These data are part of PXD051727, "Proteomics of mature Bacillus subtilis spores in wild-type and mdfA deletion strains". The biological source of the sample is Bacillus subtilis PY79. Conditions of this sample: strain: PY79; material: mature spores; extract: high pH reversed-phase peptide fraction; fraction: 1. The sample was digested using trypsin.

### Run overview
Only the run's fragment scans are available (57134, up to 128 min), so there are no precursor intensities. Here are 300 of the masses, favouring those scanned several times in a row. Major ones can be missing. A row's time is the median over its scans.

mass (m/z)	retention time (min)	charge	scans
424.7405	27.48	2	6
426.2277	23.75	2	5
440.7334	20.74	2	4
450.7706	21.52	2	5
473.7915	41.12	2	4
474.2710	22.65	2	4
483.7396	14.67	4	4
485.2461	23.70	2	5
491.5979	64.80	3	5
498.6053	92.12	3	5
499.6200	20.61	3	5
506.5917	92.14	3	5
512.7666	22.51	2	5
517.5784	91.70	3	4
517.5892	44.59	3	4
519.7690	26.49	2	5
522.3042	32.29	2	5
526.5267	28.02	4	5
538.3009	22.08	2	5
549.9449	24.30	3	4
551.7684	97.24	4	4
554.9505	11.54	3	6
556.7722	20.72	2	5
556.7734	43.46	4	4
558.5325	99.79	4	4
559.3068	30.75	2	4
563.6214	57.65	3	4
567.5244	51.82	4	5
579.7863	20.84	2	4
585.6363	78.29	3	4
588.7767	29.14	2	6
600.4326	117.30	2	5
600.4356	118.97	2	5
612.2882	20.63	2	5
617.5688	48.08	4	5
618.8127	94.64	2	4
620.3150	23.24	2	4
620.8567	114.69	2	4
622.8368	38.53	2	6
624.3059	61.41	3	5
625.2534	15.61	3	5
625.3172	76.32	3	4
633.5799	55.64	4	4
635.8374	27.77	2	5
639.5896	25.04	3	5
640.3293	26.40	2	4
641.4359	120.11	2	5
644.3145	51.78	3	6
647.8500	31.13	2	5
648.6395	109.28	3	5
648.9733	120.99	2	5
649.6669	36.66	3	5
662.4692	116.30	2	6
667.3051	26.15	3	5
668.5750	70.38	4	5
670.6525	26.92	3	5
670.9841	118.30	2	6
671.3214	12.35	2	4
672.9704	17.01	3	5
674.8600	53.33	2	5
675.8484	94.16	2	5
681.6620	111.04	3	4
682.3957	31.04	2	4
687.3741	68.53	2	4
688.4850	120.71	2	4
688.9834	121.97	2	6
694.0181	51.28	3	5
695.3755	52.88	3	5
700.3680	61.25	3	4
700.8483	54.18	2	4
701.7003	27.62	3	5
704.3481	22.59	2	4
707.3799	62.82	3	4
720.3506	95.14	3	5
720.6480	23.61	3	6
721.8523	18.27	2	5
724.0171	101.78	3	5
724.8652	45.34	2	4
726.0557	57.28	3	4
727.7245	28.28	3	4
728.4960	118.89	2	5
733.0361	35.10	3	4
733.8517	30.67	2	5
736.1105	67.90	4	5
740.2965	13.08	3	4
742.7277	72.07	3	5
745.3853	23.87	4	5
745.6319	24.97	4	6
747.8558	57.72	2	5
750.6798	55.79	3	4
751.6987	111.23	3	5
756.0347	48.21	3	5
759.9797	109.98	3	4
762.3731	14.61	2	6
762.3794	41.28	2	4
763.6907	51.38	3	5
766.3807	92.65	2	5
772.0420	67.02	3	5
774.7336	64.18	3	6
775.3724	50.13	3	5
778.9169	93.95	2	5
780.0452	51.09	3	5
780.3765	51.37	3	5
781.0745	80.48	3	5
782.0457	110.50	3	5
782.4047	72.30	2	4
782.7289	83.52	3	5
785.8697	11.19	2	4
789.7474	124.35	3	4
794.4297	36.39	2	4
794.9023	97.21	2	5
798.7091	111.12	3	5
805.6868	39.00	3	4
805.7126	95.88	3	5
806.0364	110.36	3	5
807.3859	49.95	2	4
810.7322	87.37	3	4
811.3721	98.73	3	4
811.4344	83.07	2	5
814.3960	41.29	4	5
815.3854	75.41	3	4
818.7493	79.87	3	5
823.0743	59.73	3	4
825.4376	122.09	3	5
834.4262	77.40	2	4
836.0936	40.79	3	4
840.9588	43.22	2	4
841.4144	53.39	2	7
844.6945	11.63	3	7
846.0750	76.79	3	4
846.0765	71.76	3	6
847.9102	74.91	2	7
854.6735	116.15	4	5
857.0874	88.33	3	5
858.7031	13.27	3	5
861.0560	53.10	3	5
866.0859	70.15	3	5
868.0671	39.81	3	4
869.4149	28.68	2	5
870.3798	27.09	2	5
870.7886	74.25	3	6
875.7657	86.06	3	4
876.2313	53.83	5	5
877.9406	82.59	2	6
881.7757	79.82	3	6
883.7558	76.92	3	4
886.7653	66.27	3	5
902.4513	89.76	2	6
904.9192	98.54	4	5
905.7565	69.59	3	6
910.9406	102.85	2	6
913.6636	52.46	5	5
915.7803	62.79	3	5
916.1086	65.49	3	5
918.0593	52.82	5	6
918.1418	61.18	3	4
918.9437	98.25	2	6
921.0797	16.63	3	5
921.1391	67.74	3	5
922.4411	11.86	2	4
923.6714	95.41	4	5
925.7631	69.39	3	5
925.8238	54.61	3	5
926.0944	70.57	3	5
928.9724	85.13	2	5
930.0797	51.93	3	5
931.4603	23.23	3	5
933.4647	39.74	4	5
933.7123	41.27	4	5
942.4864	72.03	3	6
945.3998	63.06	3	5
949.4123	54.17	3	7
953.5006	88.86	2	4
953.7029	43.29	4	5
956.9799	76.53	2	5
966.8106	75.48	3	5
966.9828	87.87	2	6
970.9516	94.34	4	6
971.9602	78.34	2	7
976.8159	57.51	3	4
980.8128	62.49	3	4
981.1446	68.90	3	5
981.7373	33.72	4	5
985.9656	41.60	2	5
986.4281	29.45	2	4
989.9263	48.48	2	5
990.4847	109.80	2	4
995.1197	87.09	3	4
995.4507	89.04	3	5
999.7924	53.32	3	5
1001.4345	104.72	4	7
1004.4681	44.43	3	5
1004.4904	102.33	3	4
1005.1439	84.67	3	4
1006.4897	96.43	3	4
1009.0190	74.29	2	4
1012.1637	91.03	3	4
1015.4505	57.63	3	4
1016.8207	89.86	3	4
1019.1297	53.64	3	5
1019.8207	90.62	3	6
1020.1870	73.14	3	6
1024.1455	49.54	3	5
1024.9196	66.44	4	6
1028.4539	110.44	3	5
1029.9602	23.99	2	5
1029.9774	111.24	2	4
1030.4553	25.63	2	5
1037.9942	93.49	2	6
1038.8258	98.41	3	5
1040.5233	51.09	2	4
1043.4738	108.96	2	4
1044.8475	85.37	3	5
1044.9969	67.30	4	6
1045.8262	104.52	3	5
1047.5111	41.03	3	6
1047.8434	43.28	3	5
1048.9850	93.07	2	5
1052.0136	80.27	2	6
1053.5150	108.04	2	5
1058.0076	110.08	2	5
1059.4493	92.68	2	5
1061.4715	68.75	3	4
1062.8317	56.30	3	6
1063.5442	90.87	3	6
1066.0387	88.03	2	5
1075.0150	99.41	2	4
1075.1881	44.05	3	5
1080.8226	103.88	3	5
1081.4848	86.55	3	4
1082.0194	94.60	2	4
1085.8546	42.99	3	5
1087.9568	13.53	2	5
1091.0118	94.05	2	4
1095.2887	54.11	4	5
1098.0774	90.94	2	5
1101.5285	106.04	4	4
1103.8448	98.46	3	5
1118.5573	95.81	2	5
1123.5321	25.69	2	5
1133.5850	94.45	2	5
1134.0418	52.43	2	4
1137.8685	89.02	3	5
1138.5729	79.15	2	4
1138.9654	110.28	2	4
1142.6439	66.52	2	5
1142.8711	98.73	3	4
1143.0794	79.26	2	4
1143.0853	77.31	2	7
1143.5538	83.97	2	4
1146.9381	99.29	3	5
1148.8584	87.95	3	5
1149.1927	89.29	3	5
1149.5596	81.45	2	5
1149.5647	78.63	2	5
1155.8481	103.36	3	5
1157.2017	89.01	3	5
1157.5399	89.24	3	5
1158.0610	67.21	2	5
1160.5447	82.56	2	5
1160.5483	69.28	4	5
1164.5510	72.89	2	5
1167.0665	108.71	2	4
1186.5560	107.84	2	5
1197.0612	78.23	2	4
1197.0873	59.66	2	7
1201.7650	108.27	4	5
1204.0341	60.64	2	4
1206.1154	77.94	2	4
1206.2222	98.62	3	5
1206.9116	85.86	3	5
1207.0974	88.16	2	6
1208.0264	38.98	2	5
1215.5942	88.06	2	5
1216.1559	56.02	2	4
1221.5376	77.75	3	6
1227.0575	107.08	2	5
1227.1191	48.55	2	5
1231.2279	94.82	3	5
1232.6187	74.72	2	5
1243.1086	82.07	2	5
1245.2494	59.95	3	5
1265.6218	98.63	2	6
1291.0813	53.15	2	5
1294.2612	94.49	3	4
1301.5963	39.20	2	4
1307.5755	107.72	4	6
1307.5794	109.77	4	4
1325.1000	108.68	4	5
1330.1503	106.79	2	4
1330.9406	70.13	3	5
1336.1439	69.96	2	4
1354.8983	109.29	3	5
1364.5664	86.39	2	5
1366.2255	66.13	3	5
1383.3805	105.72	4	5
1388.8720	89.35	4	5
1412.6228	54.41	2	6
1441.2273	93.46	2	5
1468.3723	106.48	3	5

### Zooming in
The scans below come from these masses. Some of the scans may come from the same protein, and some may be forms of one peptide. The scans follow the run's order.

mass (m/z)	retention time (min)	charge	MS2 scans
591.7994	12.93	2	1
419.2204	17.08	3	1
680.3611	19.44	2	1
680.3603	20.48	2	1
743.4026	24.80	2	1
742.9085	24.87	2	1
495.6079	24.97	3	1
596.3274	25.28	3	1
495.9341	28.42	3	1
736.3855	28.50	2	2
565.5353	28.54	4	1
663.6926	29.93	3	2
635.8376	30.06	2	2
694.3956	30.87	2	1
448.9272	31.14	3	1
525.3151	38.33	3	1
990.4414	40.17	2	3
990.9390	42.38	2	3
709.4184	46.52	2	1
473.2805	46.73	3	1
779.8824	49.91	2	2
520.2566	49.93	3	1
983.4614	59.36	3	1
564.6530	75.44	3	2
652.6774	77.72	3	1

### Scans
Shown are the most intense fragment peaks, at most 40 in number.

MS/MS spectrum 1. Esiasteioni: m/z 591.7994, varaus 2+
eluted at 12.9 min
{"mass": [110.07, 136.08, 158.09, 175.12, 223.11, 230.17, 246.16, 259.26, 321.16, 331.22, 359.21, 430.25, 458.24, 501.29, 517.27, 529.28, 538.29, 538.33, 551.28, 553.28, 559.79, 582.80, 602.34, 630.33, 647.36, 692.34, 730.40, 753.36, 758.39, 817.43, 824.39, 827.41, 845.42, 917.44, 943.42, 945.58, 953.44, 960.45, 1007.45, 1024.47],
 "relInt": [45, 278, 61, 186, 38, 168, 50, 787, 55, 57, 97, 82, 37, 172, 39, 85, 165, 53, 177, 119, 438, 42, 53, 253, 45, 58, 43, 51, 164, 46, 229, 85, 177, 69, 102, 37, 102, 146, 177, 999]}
Call: [+229.1629]-EAAEQSYR, probability 99%
Protein: Ribosomal RNA small subunit methyltransferase E (rsmE, P54461)
Matched peaks: 175.12 y1 | 553.28 y4 | 753.36 y6 | 824.39 y7 | 359.21 b1 | 430.25 b2 | 501.29 b3 | 630.33 b4 | 758.39 b5 | 845.42 b6 | 158.09 y1-NH3 | 321.16 y2-NH3 | 827.41 b6-H2O | 331.22 a1 | 602.34 a4 | 730.40 a5 | 817.43 a6 | 582.80 precursor-H2O++ | 136.08 immonium Y | 230.17 intact tag

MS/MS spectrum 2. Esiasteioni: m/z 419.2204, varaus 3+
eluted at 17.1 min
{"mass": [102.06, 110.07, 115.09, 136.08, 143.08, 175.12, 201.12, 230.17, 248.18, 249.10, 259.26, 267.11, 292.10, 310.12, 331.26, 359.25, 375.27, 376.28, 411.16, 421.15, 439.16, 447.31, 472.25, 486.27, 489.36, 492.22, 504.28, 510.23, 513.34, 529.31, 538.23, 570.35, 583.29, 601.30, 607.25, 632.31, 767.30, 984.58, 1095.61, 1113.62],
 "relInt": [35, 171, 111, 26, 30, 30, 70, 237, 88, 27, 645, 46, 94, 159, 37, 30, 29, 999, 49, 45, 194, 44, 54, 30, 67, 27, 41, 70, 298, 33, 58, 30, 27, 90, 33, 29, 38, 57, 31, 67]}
Call: GDHEVNDIK[+229.1629], probability 99%
Protein: Proline--tRNA ligase (proS, O31755)
Matched peaks: 376.28 y1 | 489.36 y2 | 310.12 b3 | 439.16 b4 | 538.23 b5 | 767.30 b7 | 359.25 y1-NH3 | 292.10 b3-H2O | 421.15 b4-H2O | 411.16 a4 | 510.23 a5 | 249.10 internal HE-H2O | 267.11 internal HE | 102.06 immonium E | 110.07 immonium H | 230.17 intact tag

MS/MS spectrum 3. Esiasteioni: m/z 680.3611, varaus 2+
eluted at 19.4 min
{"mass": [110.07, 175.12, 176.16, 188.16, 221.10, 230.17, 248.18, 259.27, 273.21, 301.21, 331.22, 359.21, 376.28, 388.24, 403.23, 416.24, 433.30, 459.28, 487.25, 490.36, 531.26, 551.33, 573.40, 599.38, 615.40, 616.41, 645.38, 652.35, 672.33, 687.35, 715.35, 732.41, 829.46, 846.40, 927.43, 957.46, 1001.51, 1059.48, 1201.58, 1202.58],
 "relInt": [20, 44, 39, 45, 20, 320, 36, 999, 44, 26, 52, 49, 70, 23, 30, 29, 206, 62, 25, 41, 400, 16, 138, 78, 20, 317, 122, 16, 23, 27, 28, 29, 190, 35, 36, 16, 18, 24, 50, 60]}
Call: [+229.1629]-EGDPSPDGK[+229.1629], probability 99%
Protein: Proline--tRNA ligase (proS, O31755)
Matched peaks: 376.28 y1 | 433.30 y2 | 645.38 y4 | 732.41 y5 | 829.46 y6 | 1001.51 y8 | 359.21 b1 | 416.24 b2 | 531.26 b3 | 715.35 b5 | 927.43 b7 | 331.22 a1 | 388.24 a2 | 687.35 a5 | 230.17 intact tag

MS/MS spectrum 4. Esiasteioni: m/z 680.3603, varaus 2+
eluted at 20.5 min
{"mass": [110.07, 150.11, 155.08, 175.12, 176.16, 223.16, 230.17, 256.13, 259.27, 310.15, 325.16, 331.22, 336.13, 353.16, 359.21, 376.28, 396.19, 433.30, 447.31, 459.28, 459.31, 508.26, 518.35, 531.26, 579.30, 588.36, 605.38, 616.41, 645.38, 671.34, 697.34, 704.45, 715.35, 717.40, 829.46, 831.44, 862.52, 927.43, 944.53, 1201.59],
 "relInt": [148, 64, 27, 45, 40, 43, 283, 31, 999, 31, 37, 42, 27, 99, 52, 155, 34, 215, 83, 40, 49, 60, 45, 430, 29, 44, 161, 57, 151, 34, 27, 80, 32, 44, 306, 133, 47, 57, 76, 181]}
The same precursor as scan 3. The peaks in common include scan 3's b1, b3, b5, b7, y1, y2, y4 and y6.
Call: [+229.1629]-EGDPSPDGK[+229.1629], probability 99%
Protein: Proline--tRNA ligase (proS, O31755)
Matched peaks: 376.28 y1 | 433.30 y2 | 645.38 y4 | 829.46 y6 | 359.21 b1 | 531.26 b3 | 715.35 b5 | 927.43 b7 | 697.34 b5-H2O | 331.22 a1 | 230.17 intact tag

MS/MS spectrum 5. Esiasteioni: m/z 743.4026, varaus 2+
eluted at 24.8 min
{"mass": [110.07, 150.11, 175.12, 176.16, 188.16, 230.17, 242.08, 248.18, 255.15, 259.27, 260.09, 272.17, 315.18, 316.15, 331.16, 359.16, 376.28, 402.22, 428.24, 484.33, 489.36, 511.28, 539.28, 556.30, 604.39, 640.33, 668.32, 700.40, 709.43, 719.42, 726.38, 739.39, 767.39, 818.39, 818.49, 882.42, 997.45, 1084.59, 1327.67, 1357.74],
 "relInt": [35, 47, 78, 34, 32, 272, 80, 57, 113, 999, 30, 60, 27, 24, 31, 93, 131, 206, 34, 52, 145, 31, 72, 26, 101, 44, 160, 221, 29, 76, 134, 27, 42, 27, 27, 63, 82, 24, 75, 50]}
Relative to scan 2, the neutral mass is about 230.15 Da heavier. The peaks in common include scan 2's y1 and y2. Shifted by that mass: that scan's b7 to 997.45.
Call: [+229.1629]-GDHEVN[+0.9840]DIK[+229.1629], probability 99%
Protein: Proline--tRNA ligase (proS, O31755)
Matched peaks: 376.28 y1 | 489.36 y2 | 604.39 y3 | 719.42 y4 | 818.49 y5 | 1084.59 y7 | 402.22 b2 | 539.28 b3 | 668.32 b4 | 767.39 b5 | 882.42 b6 | 997.45 b7 | 511.28 a3 | 640.33 a4 | 739.39 a5 | 110.07 immonium H | 230.17 intact tag

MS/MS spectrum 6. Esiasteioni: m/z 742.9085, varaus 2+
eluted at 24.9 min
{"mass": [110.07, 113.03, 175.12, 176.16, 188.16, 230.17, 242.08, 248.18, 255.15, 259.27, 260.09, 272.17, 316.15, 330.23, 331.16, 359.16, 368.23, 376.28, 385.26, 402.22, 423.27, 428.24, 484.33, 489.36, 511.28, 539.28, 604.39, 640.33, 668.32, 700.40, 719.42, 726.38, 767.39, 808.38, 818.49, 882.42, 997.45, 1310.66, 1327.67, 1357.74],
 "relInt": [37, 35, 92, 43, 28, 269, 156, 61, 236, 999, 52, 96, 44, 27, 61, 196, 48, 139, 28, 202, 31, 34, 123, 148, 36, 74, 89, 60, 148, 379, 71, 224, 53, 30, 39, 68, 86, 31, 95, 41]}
Against scan 2, the neutral mass is about 229.16 Da heavier. Shared peaks include that scan's y1 and y2. Moved by the same mass: scan 2's b3 to 539.28, b4 to 668.32, b5 to 767.39.
Call: [+229.1629]-GDHEVNDIK[+229.1629], probability 99%
Protein: Proline--tRNA ligase (proS, O31755)
Matched peaks: 376.28 y1 | 489.36 y2 | 604.39 y3 | 402.22 b2 | 539.28 b3 | 668.32 b4 | 767.39 b5 | 511.28 a3 | 640.33 a4 | 110.07 immonium H | 230.17 intact tag

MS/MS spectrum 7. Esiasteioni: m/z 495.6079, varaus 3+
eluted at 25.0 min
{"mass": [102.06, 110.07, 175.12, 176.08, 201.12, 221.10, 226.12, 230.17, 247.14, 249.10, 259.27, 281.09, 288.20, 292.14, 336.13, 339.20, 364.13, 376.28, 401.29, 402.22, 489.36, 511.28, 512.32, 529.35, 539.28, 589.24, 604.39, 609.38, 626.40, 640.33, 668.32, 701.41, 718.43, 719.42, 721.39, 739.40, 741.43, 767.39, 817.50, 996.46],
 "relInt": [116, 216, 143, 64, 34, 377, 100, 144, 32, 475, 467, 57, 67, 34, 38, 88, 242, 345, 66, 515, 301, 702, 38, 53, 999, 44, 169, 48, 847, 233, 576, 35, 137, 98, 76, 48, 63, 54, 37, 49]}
The same neutral mass as scan 6, in a different charge state and at about the same time. Shared peaks include scan 6's b2, b3, b4, b5, y1, y2 and y3.
Call: [+229.1629]-GDHEVNDIK[+229.1629], probability 99%
Protein: Proline--tRNA ligase (proS, O31755)
Matched peaks: 376.28 y1 | 489.36 y2 | 604.39 y3 | 718.43 y4 | 817.50 y5 | 402.22 b2 | 539.28 b3 | 668.32 b4 | 767.39 b5 | 996.46 b7 | 701.41 y4-NH3 | 511.28 a3 | 640.33 a4 | 739.40 a5 | 102.06 immonium E | 110.07 immonium H | 230.17 intact tag

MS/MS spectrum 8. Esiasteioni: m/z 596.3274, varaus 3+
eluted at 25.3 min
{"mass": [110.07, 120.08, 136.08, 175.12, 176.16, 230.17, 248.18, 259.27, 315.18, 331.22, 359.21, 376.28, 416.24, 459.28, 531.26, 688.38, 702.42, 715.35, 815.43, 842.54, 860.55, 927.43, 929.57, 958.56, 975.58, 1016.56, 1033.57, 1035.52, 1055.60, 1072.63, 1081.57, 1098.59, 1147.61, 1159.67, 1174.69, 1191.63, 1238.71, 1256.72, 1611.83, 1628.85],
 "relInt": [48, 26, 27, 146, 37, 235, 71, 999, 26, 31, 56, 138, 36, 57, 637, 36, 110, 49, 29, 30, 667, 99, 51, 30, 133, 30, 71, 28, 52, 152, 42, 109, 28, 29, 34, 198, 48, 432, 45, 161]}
Compared with scan 3, the neutral mass is about 427.25 Da heavier. Recurring here: that scan's b1, b2, b3, b5 and b7. Moved by the same mass: that scan's y2 to 860.55 (y6 here), y4 to 1072.63 (y8 here), y5 to 1159.67 (y9 here), y6 to 1256.72 (y10 here).
Call: [+229.1629]-EGDPSPDGK[+229.1629]GTIR, probability 99%
Protein: Proline--tRNA ligase (proS, O31755)
Matched peaks: 175.12 y1 | 860.55 y6 | 975.58 y7 | 1072.63 y8 | 1159.67 y9 | 1256.72 y10 | 359.21 b1 | 416.24 b2 | 531.26 b3 | 715.35 b5 | 927.43 b7 | 842.54 y6-H2O | 958.56 y7-NH3 | 1055.60 y8-NH3 | 1238.71 y10-H2O | 331.22 a1 | 230.17 intact tag

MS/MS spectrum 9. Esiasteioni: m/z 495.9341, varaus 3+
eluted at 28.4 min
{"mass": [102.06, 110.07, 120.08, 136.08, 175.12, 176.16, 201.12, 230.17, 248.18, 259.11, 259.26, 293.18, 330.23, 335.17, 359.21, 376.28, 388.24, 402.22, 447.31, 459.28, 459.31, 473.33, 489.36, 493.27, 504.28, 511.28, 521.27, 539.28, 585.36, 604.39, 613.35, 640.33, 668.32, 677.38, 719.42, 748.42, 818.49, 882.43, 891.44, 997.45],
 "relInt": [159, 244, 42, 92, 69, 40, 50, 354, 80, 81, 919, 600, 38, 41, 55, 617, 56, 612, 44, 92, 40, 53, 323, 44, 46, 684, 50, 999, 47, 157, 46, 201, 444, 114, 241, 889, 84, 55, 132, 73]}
The same neutral mass as scan 5, in a different charge state, but 4 min later. The peaks in common include that scan's b4, b6, b7, y1, y2, y3, y4 and y5.
Call: [+229.1629]-GDHEVN[+0.9840]DIK[+229.1629], probability 99%
Protein: Proline--tRNA ligase (proS, O31755)
Matched peaks: 376.28 y1 | 489.36 y2 | 604.39 y3 | 719.42 y4 | 818.49 y5 | 402.22 b2 | 539.28 b3 | 668.32 b4 | 882.43 b6 | 997.45 b7 | 521.27 b3-H2O | 511.28 a3 | 640.33 a4 | 102.06 immonium E | 110.07 immonium H | 230.17 intact tag

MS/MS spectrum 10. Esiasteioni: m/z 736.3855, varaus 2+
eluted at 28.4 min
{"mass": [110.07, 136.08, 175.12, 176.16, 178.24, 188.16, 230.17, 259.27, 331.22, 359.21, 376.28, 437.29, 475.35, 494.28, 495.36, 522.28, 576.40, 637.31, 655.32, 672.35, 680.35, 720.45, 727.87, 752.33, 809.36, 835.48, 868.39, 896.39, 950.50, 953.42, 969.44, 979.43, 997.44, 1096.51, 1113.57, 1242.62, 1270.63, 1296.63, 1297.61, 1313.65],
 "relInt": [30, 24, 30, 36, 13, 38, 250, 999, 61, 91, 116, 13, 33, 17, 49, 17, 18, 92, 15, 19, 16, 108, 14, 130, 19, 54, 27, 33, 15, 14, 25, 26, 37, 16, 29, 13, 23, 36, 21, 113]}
Call: [+229.1629]-EYDDGSTVK[+229.1629], probability 99%
Protein: Carboxy-terminal processing protease CtpA (ctpA, O34666)
Matched peaks: 376.28 y1 | 475.35 y2 | 576.40 y3 | 720.45 y5 | 835.48 y6 | 950.50 y7 | 1113.57 y8 | 359.21 b1 | 522.28 b2 | 637.31 b3 | 752.33 b4 | 809.36 b5 | 896.39 b6 | 997.44 b7 | 1096.51 b8 | 979.43 b7-H2O | 331.22 a1 | 494.28 a2 | 868.39 a6 | 969.44 a7 | 136.08 immonium Y | 230.17 intact tag

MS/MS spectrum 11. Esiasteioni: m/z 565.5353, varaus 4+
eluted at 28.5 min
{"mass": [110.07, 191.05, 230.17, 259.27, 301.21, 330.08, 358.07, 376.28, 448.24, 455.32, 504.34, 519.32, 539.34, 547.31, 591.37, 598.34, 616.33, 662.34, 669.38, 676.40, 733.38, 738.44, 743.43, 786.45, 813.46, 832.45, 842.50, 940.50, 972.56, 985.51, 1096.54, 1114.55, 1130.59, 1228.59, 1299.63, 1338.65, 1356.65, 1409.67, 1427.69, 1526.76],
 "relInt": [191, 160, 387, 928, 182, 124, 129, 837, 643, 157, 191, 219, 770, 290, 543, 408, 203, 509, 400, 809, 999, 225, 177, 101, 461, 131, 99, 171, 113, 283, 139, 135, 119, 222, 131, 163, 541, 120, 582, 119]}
Call: [+229.1629]-AM[+15.9949]VN[+0.9840]AVAGANEGDHHYK[+229.1629], probability 99%
Protein: Proline--tRNA ligase (proS, O31755)
Matched peaks: 376.28 y1 | 539.34 y2 | 676.40 y3 | 813.46 y4 | 985.51 y6 | 1114.55 y7 | 1228.59 y8 | 1299.63 y9 | 1356.65 y10 | 1427.69 y11 | 1526.76 y12 | 301.21 b1 | 448.24 b2 | 547.31 b3 | 662.34 b4 | 733.38 b5 | 832.45 b6 | 1096.54 y7-H2O | 1338.65 y10-H2O | 1409.67 y11-H2O | 598.34 b4-CH4SO | 669.38 b5-CH4SO | 519.32 a3 | 110.07 immonium H | 230.17 intact tag

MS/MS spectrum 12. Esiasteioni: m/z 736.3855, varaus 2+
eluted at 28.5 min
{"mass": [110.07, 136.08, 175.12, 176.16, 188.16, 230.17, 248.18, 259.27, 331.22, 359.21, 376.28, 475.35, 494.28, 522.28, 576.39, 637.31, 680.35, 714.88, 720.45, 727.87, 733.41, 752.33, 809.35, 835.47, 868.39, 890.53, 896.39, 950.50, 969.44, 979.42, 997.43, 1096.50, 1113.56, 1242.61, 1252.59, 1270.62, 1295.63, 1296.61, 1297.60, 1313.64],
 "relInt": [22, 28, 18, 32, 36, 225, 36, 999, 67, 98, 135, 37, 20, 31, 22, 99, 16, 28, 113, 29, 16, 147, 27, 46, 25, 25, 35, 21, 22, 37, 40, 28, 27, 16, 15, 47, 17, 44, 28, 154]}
The same precursor as scan 10 and at about the same time. Shared peaks include that scan's b8, y1, y2, y3, y5, y6, y7 and y8.
Call: [+229.1629]-EYDDGSTVK[+229.1629], probability 99%
Protein: Carboxy-terminal processing protease CtpA (ctpA, O34666)
Matched peaks: 376.28 y1 | 475.35 y2 | 576.39 y3 | 720.45 y5 | 835.47 y6 | 950.50 y7 | 1113.56 y8 | 359.21 b1 | 522.28 b2 | 637.31 b3 | 752.33 b4 | 809.35 b5 | 896.39 b6 | 997.43 b7 | 1096.50 b8 | 979.42 b7-H2O | 331.22 a1 | 494.28 a2 | 868.39 a6 | 969.44 a7 | 136.08 immonium Y | 230.17 intact tag

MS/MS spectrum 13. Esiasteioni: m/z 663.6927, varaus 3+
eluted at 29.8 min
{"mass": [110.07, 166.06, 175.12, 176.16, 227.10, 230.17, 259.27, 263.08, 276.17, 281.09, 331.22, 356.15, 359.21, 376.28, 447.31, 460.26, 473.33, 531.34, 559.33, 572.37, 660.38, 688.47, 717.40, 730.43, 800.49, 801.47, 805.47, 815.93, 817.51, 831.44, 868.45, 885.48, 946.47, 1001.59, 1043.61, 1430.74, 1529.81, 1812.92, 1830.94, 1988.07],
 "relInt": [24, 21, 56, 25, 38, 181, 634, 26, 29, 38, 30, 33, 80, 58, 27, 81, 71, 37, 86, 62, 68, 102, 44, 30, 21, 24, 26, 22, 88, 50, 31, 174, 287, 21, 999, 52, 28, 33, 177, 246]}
Call: [+229.1629]-ETVTGNDPEEVGK[+229.1629]R, probability 99%
Protein: Porphobilinogen deaminase (hemC, P16616)
Matched peaks: 175.12 y1 | 688.47 y4 | 817.51 y5 | 1043.61 y7 | 1430.74 y11 | 1529.81 y12 | 815.93 y13++ | 359.21 b1 | 460.26 b2 | 559.33 b3 | 660.38 b4 | 717.40 b5 | 831.44 b6 | 946.47 b7 | 572.37 y3-NH3 | 800.49 y5-NH3 | 331.22 a1 | 531.34 a3 | 227.10 internal PE | 356.15 internal PEE | 230.17 intact tag

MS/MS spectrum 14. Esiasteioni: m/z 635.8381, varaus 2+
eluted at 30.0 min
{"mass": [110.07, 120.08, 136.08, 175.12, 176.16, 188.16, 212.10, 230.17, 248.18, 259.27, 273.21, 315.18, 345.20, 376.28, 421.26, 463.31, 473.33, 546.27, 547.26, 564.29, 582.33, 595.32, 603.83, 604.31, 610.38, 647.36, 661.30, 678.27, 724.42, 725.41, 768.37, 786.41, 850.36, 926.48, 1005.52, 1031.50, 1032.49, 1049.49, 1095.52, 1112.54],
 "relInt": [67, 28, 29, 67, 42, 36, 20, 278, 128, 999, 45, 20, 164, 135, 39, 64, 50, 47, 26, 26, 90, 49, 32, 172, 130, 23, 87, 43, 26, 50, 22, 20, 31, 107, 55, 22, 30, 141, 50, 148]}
Call: [+229.1629]-SDGGAYDK[+229.1629], probability 25% or [+229.1629]-DSGGAYDK[+229.1629], probability 10%
Two adjacent residues could be the other way round.
Protein: Endo-1,4-beta-xylanase (S0AT02), if the peptide is right
Matched peaks, assuming the first: 376.28 y1 | 725.41 y4 | 546.27 b4 | 136.08 immonium Y | 230.17 intact tag

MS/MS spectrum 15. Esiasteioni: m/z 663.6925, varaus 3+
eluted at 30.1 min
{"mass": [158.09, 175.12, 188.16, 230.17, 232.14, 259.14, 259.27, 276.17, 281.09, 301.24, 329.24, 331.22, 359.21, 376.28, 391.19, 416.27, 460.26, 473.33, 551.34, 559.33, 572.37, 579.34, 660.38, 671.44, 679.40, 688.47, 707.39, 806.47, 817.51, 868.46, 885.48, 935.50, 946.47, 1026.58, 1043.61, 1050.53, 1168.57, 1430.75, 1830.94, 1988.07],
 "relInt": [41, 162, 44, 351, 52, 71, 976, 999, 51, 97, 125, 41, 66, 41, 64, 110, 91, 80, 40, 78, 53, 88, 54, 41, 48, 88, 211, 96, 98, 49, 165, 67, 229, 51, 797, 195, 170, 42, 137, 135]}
The same precursor as scan 13 and at about the same time. Recurring here: that scan's b3, b4, b7, y1, y4, y5, y7 and y11.
Call: [+229.1629]-ETVTGNDPEEVGK[+229.1629]R, probability 99%
Protein: Porphobilinogen deaminase (hemC, P16616)
Matched peaks: 175.12 y1 | 688.47 y4 | 817.51 y5 | 1043.61 y7 | 1430.75 y11 | 359.21 b1 | 460.26 b2 | 559.33 b3 | 660.38 b4 | 946.47 b7 | 158.09 y1-NH3 | 572.37 y3-NH3 | 671.44 y4-NH3 | 1026.58 y7-NH3 | 331.22 a1 | 230.17 intact tag

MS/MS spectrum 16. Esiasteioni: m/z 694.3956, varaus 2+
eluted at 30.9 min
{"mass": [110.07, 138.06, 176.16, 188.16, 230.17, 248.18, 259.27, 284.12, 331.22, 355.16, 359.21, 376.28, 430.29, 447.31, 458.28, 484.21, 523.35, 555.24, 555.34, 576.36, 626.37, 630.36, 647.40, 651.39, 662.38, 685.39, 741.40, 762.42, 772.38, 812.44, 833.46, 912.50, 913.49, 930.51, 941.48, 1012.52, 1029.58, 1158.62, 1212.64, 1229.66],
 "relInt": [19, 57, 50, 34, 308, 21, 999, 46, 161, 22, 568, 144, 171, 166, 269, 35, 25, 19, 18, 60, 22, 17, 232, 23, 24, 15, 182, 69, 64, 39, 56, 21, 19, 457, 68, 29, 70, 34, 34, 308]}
Call: [+229.1629]-EVPADAEAK[+229.1629], probability 99%
Protein: Proline--tRNA ligase (proS, O31755)
Matched peaks: 376.28 y1 | 447.31 y2 | 576.36 y3 | 647.40 y4 | 762.42 y5 | 833.46 y6 | 930.51 y7 | 1029.58 y8 | 359.21 b1 | 458.28 b2 | 555.34 b3 | 626.37 b4 | 741.40 b5 | 812.44 b6 | 941.48 b7 | 1012.52 b8 | 912.50 y7-H2O | 913.49 y7-NH3 | 331.22 a1 | 430.29 a2 | 685.39 precursor-H2O++ | 284.12 internal PAD | 355.16 internal PADA | 484.21 internal PADAE | 555.24 internal PADAEA | 230.17 intact tag

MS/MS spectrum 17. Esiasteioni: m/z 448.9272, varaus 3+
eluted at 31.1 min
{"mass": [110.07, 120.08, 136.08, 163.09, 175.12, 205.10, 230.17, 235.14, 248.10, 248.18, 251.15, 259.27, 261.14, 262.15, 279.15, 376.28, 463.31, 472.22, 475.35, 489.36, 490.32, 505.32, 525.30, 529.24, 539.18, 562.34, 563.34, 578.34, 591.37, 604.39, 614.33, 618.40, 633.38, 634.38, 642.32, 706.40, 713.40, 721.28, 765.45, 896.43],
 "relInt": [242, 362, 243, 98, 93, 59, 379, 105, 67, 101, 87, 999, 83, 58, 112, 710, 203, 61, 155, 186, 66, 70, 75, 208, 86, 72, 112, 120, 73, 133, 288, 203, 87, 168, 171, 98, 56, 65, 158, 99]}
Call: RADEGIVEVK[+229.1629], probability 99%
Protein: Proline--tRNA ligase (proS, O31755)
Matched peaks: 376.28 y1 | 475.35 y2 | 604.39 y3 | 472.22 b4 | 529.24 b5 | 642.32 b6 | 163.09 b3-H2O++ | 614.33 a6 | 230.17 intact tag

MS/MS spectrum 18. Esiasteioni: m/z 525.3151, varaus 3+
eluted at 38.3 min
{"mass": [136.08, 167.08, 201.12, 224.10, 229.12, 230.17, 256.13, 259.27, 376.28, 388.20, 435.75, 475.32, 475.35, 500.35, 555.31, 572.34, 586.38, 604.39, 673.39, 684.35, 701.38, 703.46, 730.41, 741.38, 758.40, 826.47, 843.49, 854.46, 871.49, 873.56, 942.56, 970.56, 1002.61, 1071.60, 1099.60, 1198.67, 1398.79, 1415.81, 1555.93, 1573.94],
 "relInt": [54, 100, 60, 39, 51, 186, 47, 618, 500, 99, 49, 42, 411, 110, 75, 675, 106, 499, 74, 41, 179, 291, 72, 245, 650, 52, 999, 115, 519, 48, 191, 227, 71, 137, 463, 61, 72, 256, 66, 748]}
Against scan 17, the neutral mass is about 229.16 Da heavier. Shared peaks include that scan's y1, y2 and y3. Moved by the same mass: that scan's b4 to 701.38, b5 to 758.40, b6 to 871.49.
Call: [+229.1629]-RADEGIVEVK[+229.1629], probability 99%
Protein: Proline--tRNA ligase (proS, O31755)
Matched peaks: 376.28 y1 | 475.35 y2 | 604.39 y3 | 703.46 y4 | 873.56 y6 | 1002.61 y7 | 572.34 b3 | 701.38 b4 | 758.40 b5 | 871.49 b6 | 970.56 b7 | 1099.60 b8 | 1198.67 b9 | 586.38 y3-H2O | 555.31 b3-NH3 | 684.35 b4-NH3 | 741.38 b5-NH3 | 854.46 b6-NH3 | 673.39 a4 | 730.41 a5 | 843.49 a6 | 942.56 a7 | 1071.60 a8 | 1573.94 precursor | 201.12 internal VE-CO | 229.12 internal VE | 230.17 intact tag

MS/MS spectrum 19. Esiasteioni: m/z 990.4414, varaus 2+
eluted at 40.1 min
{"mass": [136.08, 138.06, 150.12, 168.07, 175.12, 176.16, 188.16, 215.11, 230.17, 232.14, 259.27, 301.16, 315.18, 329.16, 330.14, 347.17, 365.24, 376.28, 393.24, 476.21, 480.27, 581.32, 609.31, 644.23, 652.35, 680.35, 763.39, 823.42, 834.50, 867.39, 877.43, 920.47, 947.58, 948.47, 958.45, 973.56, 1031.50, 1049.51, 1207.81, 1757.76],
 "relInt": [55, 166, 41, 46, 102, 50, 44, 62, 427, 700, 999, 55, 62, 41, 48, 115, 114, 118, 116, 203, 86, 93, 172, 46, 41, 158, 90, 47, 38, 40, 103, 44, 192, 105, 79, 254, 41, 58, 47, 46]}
Call: [+229.1629]-YSEAM[+15.9949]NATYLDEN[+0.9840]GR, probability 99%
Protein: Proline--tRNA ligase (proS, O31755)
Matched peaks: 175.12 y1 | 232.14 y2 | 347.17 y3 | 476.21 y4 | 867.39 y7 | 393.24 b1 | 480.27 b2 | 609.31 b3 | 680.35 b4 | 215.11 y2-NH3 | 329.16 y3-H2O | 330.14 y3-NH3 | 763.39 b5-CH4SO | 877.43 b6-CH4SO | 948.47 b7-CH4SO | 1049.51 b8-CH4SO | 365.24 a1 | 581.32 a3 | 652.35 a4 | 958.45 precursor-CH4SO++ | 136.08 immonium Y | 230.17 intact tag

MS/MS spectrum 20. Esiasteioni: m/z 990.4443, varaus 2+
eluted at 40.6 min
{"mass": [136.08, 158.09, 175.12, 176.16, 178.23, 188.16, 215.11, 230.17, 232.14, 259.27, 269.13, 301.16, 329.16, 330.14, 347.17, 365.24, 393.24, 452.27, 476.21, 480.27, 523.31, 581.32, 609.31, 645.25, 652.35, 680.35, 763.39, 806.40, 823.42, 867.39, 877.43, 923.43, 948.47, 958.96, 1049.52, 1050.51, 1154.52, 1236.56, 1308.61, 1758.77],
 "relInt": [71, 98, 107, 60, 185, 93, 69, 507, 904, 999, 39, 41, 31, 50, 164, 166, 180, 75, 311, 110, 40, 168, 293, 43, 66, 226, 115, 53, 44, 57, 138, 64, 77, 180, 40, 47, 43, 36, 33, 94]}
Same precursor as scan 19. Shared peaks include scan 19's b2, b3, b4, y1, y2, y3, y4 and y7.
Call: [+229.1629]-YSEAM[+15.9949]NATYLDEN[+0.9840]GR, probability 99%
Protein: Proline--tRNA ligase (proS, O31755)
Matched peaks: 175.12 y1 | 232.14 y2 | 347.17 y3 | 476.21 y4 | 867.39 y7 | 393.24 b1 | 480.27 b2 | 609.31 b3 | 680.35 b4 | 158.09 y1-NH3 | 215.11 y2-NH3 | 329.16 y3-H2O | 330.14 y3-NH3 | 1236.56 y11-CH4SO | 763.39 b5-CH4SO | 877.43 b6-CH4SO | 948.47 b7-CH4SO | 365.24 a1 | 452.27 a2 | 581.32 a3 | 652.35 a4 | 136.08 immonium Y | 230.17 intact tag

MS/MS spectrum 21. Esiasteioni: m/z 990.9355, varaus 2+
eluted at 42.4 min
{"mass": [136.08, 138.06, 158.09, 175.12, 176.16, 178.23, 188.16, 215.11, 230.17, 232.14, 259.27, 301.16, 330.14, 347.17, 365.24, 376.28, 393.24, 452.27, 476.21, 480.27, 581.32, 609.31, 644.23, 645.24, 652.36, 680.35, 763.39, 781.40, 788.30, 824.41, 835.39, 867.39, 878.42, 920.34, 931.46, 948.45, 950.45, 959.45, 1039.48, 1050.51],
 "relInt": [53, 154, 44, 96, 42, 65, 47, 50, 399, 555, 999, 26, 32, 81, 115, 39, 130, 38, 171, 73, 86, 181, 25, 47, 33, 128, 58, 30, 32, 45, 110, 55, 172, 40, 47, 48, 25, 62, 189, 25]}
Compared with scan 20, this peptide measures about 0.98 Da heavier. Recurring here: scan 20's b2, b3, b4, y1, y2, y3, y4 and y7.
Call: [+229.1629]-YSEAM[+15.9949]N[+0.9840]ATYLDEN[+0.9840]GR, probability 98%
Protein: Proline--tRNA ligase (proS, O31755)
Matched peaks: 175.12 y1 | 232.14 y2 | 347.17 y3 | 476.21 y4 | 867.39 y7 | 1039.48 y9 | 393.24 b1 | 480.27 b2 | 609.31 b3 | 680.35 b4 | 158.09 y1-NH3 | 215.11 y2-NH3 | 330.14 y3-NH3 | 878.42 b6-CH4SO | 1050.51 b8-CH4SO | 365.24 a1 | 452.27 a2 | 581.32 a3 | 652.36 a4 | 136.08 immonium Y | 230.17 intact tag

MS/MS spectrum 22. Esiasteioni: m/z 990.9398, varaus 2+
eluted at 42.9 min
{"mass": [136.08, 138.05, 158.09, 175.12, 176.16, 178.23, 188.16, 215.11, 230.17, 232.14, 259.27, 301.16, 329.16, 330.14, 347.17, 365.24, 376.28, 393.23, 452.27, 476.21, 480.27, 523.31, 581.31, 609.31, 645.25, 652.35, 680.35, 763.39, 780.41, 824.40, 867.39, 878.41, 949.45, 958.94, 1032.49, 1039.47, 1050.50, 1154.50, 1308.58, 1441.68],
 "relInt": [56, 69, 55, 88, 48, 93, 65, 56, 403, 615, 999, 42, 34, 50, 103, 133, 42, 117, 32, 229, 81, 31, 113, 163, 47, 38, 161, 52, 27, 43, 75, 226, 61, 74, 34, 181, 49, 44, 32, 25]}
Same precursor as scan 21. Recurring here: that scan's b3, b4, y1, y2, y3, y4, y7 and y9.
Call: [+229.1629]-YSEAM[+15.9949]N[+0.9840]ATYLDEN[+0.9840]GR, probability 98%
Protein: Proline--tRNA ligase (proS, O31755)
Matched peaks: 175.12 y1 | 232.14 y2 | 347.17 y3 | 476.21 y4 | 867.39 y7 | 1039.47 y9 | 1154.50 y10 | 393.23 b1 | 480.27 b2 | 609.31 b3 | 680.35 b4 | 158.09 y1-NH3 | 215.11 y2-NH3 | 329.16 y3-H2O | 330.14 y3-NH3 | 1308.58 y12-CH4SO | 763.39 b5-CH4SO | 878.41 b6-CH4SO | 949.45 b7-CH4SO | 1050.50 b8-CH4SO | 1441.68 b11-CH4SO | 365.24 a1 | 452.27 a2 | 581.31 a3 | 652.35 a4 | 958.94 precursor-CH4SO++ | 136.08 immonium Y | 230.17 intact tag

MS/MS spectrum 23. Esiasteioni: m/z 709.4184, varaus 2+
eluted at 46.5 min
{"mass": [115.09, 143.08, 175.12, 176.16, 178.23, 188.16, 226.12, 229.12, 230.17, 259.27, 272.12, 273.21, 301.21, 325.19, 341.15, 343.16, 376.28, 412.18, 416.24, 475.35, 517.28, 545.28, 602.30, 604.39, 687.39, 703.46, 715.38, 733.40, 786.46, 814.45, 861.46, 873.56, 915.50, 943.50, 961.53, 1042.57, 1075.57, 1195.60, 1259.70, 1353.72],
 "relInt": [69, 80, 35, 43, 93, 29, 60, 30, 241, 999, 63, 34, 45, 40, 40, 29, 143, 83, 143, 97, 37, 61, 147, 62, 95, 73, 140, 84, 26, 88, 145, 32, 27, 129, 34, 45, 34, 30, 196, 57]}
Against scan 17, the neutral mass is about 73.06 Da heavier. Shared peaks include that scan's y1, y2 and y3. Shifted by that mass: scan 17's b4 to 545.28 (b3 here), b5 to 602.30 (b4 here), b6 to 715.38 (b5 here).
Call: [+229.1629]-ADEGIVEVK[+229.1629], probability 99%
Protein: Proline--tRNA ligase (proS, O31755)
Matched peaks: 376.28 y1 | 475.35 y2 | 604.39 y3 | 703.46 y4 | 873.56 y6 | 301.21 b1 | 416.24 b2 | 545.28 b3 | 602.30 b4 | 715.38 b5 | 814.45 b6 | 943.50 b7 | 1042.57 b8 | 273.21 a1 | 517.28 a3 | 687.39 a5 | 786.46 a6 | 915.50 a7 | 230.17 intact tag

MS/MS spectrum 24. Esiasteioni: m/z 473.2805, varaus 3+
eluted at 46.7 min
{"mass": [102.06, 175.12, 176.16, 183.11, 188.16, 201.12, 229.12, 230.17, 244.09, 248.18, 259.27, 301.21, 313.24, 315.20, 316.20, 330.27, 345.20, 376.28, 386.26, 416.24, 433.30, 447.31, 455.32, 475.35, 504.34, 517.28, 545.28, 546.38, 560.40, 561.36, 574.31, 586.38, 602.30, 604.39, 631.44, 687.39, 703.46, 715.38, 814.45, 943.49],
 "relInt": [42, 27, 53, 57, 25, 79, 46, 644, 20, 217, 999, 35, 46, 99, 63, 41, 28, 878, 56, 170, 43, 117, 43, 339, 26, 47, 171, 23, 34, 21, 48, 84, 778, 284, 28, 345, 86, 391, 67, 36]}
The same neutral mass as scan 23, in a different charge state and at about the same time. Recurring here: scan 23's b4, b5, b6, b7, y1, y2, y3 and y4.
Call: [+229.1629]-ADEGIVEVK[+229.1629], probability 99%
Protein: Proline--tRNA ligase (proS, O31755)
Matched peaks: 376.28 y1 | 475.35 y2 | 604.39 y3 | 703.46 y4 | 301.21 b1 | 416.24 b2 | 545.28 b3 | 602.30 b4 | 715.38 b5 | 814.45 b6 | 943.49 b7 | 586.38 y3-H2O | 517.28 a3 | 574.31 a4 | 687.39 a5 | 201.12 internal VE-CO | 229.12 internal VE | 102.06 immonium E | 230.17 intact tag

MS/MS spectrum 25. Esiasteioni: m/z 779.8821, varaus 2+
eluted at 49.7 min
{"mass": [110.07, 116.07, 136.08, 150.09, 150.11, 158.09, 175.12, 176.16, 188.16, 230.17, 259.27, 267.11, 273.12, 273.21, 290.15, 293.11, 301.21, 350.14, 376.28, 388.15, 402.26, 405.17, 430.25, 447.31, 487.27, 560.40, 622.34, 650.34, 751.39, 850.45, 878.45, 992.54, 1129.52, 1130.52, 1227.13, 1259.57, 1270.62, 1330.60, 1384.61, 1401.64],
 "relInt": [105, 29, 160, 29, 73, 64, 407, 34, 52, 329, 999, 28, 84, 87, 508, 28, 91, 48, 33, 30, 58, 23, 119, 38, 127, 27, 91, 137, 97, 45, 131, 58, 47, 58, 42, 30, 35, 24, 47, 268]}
Call: [+229.1629]-AEGYEVLYDDR, probability 99%
Protein: Proline--tRNA ligase (proS, O31755)
Matched peaks: 175.12 y1 | 290.15 y2 | 405.17 y3 | 1129.52 y9 | 301.21 b1 | 430.25 b2 | 487.27 b3 | 650.34 b4 | 878.45 b6 | 158.09 y1-NH3 | 273.12 y2-NH3 | 388.15 y3-NH3 | 273.21 a1 | 402.26 a2 | 622.34 a4 | 850.45 a6 | 293.11 internal YE | 350.14 internal EGY | 136.08 immonium Y | 230.17 intact tag | 1130.52 y9 iso1

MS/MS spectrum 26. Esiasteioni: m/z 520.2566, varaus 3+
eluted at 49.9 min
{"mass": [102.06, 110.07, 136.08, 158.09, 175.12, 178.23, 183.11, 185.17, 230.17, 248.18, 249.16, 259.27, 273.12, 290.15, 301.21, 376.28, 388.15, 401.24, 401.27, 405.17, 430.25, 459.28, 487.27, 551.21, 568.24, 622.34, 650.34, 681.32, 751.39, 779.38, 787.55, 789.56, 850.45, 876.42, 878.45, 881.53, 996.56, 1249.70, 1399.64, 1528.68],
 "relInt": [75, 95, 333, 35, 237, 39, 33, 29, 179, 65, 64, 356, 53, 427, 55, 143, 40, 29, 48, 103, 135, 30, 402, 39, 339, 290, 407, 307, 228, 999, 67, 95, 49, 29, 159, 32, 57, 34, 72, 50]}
The same neutral mass as scan 25, in a different charge state and at about the same time. Shared peaks include scan 25's b1, b2, b3, b4, b6, y1, y2 and y3.
Call: [+229.1629]-AEGYEVLYDDR, probability 99%
Protein: Proline--tRNA ligase (proS, O31755)
Matched peaks: 175.12 y1 | 290.15 y2 | 405.17 y3 | 568.24 y4 | 681.32 y5 | 301.21 b1 | 430.25 b2 | 487.27 b3 | 650.34 b4 | 779.38 b5 | 878.45 b6 | 158.09 y1-NH3 | 273.12 y2-NH3 | 388.15 y3-NH3 | 551.21 y4-NH3 | 459.28 a3 | 622.34 a4 | 751.39 a5 | 850.45 a6 | 102.06 immonium E | 136.08 immonium Y | 230.17 intact tag

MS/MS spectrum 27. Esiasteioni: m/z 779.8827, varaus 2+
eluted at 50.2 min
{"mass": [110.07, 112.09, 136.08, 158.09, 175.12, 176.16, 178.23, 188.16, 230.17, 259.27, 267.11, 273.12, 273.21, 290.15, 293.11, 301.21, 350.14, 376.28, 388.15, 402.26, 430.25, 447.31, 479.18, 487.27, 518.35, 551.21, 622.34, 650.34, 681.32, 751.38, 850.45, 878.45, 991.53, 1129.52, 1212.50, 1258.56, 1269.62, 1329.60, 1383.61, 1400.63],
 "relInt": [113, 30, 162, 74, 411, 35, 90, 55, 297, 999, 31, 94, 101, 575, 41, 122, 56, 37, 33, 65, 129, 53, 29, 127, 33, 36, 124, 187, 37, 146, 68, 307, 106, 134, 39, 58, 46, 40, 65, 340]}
Same precursor as scan 25. Shared peaks include scan 25's b1, b2, b3, b4, b6, y1, y2 and y9.
Call: [+229.1629]-AEGYEVLYDDR, probability 99%
Protein: Proline--tRNA ligase (proS, O31755)
Matched peaks: 175.12 y1 | 290.15 y2 | 681.32 y5 | 1129.52 y9 | 1258.56 y10 | 301.21 b1 | 430.25 b2 | 487.27 b3 | 650.34 b4 | 878.45 b6 | 991.53 b7 | 1269.62 b9 | 158.09 y1-NH3 | 273.12 y2-NH3 | 388.15 y3-NH3 | 551.21 y4-NH3 | 273.21 a1 | 402.26 a2 | 622.34 a4 | 850.45 a6 | 293.11 internal YE | 350.14 internal EGY | 479.18 internal EGYE | 112.09 immonium R-NH3 | 136.08 immonium Y | 230.17 intact tag

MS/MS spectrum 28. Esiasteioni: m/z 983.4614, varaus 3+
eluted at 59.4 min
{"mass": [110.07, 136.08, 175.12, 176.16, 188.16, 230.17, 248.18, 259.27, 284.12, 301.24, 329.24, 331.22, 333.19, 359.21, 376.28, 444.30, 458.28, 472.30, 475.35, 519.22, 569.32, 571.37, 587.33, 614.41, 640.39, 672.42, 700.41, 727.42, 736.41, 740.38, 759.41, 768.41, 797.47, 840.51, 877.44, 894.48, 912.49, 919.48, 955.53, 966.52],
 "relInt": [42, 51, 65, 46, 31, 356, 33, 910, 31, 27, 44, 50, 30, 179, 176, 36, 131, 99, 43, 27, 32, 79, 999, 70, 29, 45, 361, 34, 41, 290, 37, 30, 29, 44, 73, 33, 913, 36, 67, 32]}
Call: unknown

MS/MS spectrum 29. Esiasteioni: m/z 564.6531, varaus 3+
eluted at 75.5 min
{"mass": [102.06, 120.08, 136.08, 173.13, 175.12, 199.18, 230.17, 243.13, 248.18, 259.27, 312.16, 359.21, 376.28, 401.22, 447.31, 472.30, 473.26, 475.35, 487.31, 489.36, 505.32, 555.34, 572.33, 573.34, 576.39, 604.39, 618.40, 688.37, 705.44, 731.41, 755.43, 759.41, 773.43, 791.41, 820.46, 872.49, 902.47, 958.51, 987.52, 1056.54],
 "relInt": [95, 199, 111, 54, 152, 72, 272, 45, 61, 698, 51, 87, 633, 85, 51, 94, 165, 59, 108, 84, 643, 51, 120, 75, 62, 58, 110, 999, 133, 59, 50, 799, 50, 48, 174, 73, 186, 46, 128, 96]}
Call: [+229.1629]-ELTDAIDSLEK[+229.1629], probability 99%
Protein: Carboxy-terminal processing protease CtpA (ctpA, O34666)
Matched peaks: 376.28 y1 | 505.32 y2 | 618.40 y3 | 705.44 y4 | 820.46 y5 | 359.21 b1 | 472.30 b2 | 688.37 b4 | 759.41 b5 | 872.49 b6 | 987.52 b7 | 487.31 y2-H2O | 555.34 b3-H2O | 1056.54 b8-H2O | 731.41 a5 | 243.13 internal LE | 102.06 immonium E | 230.17 intact tag

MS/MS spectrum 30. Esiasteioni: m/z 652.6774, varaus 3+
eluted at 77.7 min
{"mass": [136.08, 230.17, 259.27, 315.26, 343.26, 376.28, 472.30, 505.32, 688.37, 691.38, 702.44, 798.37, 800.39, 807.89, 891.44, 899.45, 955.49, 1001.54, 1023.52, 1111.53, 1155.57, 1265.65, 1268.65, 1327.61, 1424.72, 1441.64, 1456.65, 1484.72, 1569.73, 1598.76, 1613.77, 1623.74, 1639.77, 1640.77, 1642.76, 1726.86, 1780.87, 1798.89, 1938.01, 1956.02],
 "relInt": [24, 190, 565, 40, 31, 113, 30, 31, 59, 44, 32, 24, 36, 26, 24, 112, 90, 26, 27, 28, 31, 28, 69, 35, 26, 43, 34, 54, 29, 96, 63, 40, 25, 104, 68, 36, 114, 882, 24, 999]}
Call: not identified

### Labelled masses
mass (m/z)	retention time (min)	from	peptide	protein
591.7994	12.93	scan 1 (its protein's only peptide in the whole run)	[+229.1629]-EAAEQSYR	rsmE (rests on one peptide)
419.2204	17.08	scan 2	GDHEVNDIK[+229.1629]	proS
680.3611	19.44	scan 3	[+229.1629]-EGDPSPDGK[+229.1629]	proS
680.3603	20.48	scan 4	[+229.1629]-EGDPSPDGK[+229.1629]	proS
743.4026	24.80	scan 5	[+229.1629]-GDHEVN[+0.9840]DIK[+229.1629]	proS
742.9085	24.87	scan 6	[+229.1629]-GDHEVNDIK[+229.1629]	proS
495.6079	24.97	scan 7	[+229.1629]-GDHEVNDIK[+229.1629]	proS
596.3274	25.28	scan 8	[+229.1629]-EGDPSPDGK[+229.1629]GTIR	proS
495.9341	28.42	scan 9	[+229.1629]-GDHEVN[+0.9840]DIK[+229.1629]	proS
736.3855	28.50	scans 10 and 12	[+229.1629]-EYDDGSTVK[+229.1629]	ctpA
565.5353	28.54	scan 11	[+229.1629]-AM[+15.9949]VN[+0.9840]AVAGANEGDHHYK[+229.1629]	proS
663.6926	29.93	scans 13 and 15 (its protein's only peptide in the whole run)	[+229.1629]-ETVTGNDPEEVGK[+229.1629]R	hemC (rests on one peptide)
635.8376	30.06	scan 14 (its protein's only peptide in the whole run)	[+229.1629]-SDGGAYDK[+229.1629] (only a guess)	Endo-1,4-beta-xylanase (S0AT02), if the peptide is right (rests on one peptide)
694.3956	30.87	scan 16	[+229.1629]-EVPADAEAK[+229.1629]	proS
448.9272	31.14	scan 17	RADEGIVEVK[+229.1629]	proS
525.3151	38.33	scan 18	[+229.1629]-RADEGIVEVK[+229.1629]	proS
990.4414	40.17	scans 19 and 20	[+229.1629]-YSEAM[+15.9949]NATYLDEN[+0.9840]GR	proS
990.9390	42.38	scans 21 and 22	[+229.1629]-YSEAM[+15.9949]N[+0.9840]ATYLDEN[+0.9840]GR	proS
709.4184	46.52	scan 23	[+229.1629]-ADEGIVEVK[+229.1629]	proS
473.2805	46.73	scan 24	[+229.1629]-ADEGIVEVK[+229.1629]	proS
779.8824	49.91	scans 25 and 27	[+229.1629]-AEGYEVLYDDR	proS
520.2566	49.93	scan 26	[+229.1629]-AEGYEVLYDDR	proS
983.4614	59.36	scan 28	not assigned	-
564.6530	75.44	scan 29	[+229.1629]-ELTDAIDSLEK[+229.1629]	ctpA
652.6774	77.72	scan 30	not assigned	-

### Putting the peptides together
- Scans 2, 3, 4, 5, 6, 7, 8, 9, 11, 16, 17, 18, 19, 20, 21, 22, 23, 24, 25, 26 and 27: 9 peptides of Proline--tRNA ligase (proS, O31755). These scans cover residues 13-21, 296-304, 352-368, 389-401, 418-432, 498-508 and 533-542 of its 564 residues.
- Scans 10, 12 and 29: 2 peptides of Carboxy-terminal processing protease CtpA (ctpA, O34666). These scans cover residues 217-227 and 330-338 of its 466 residues.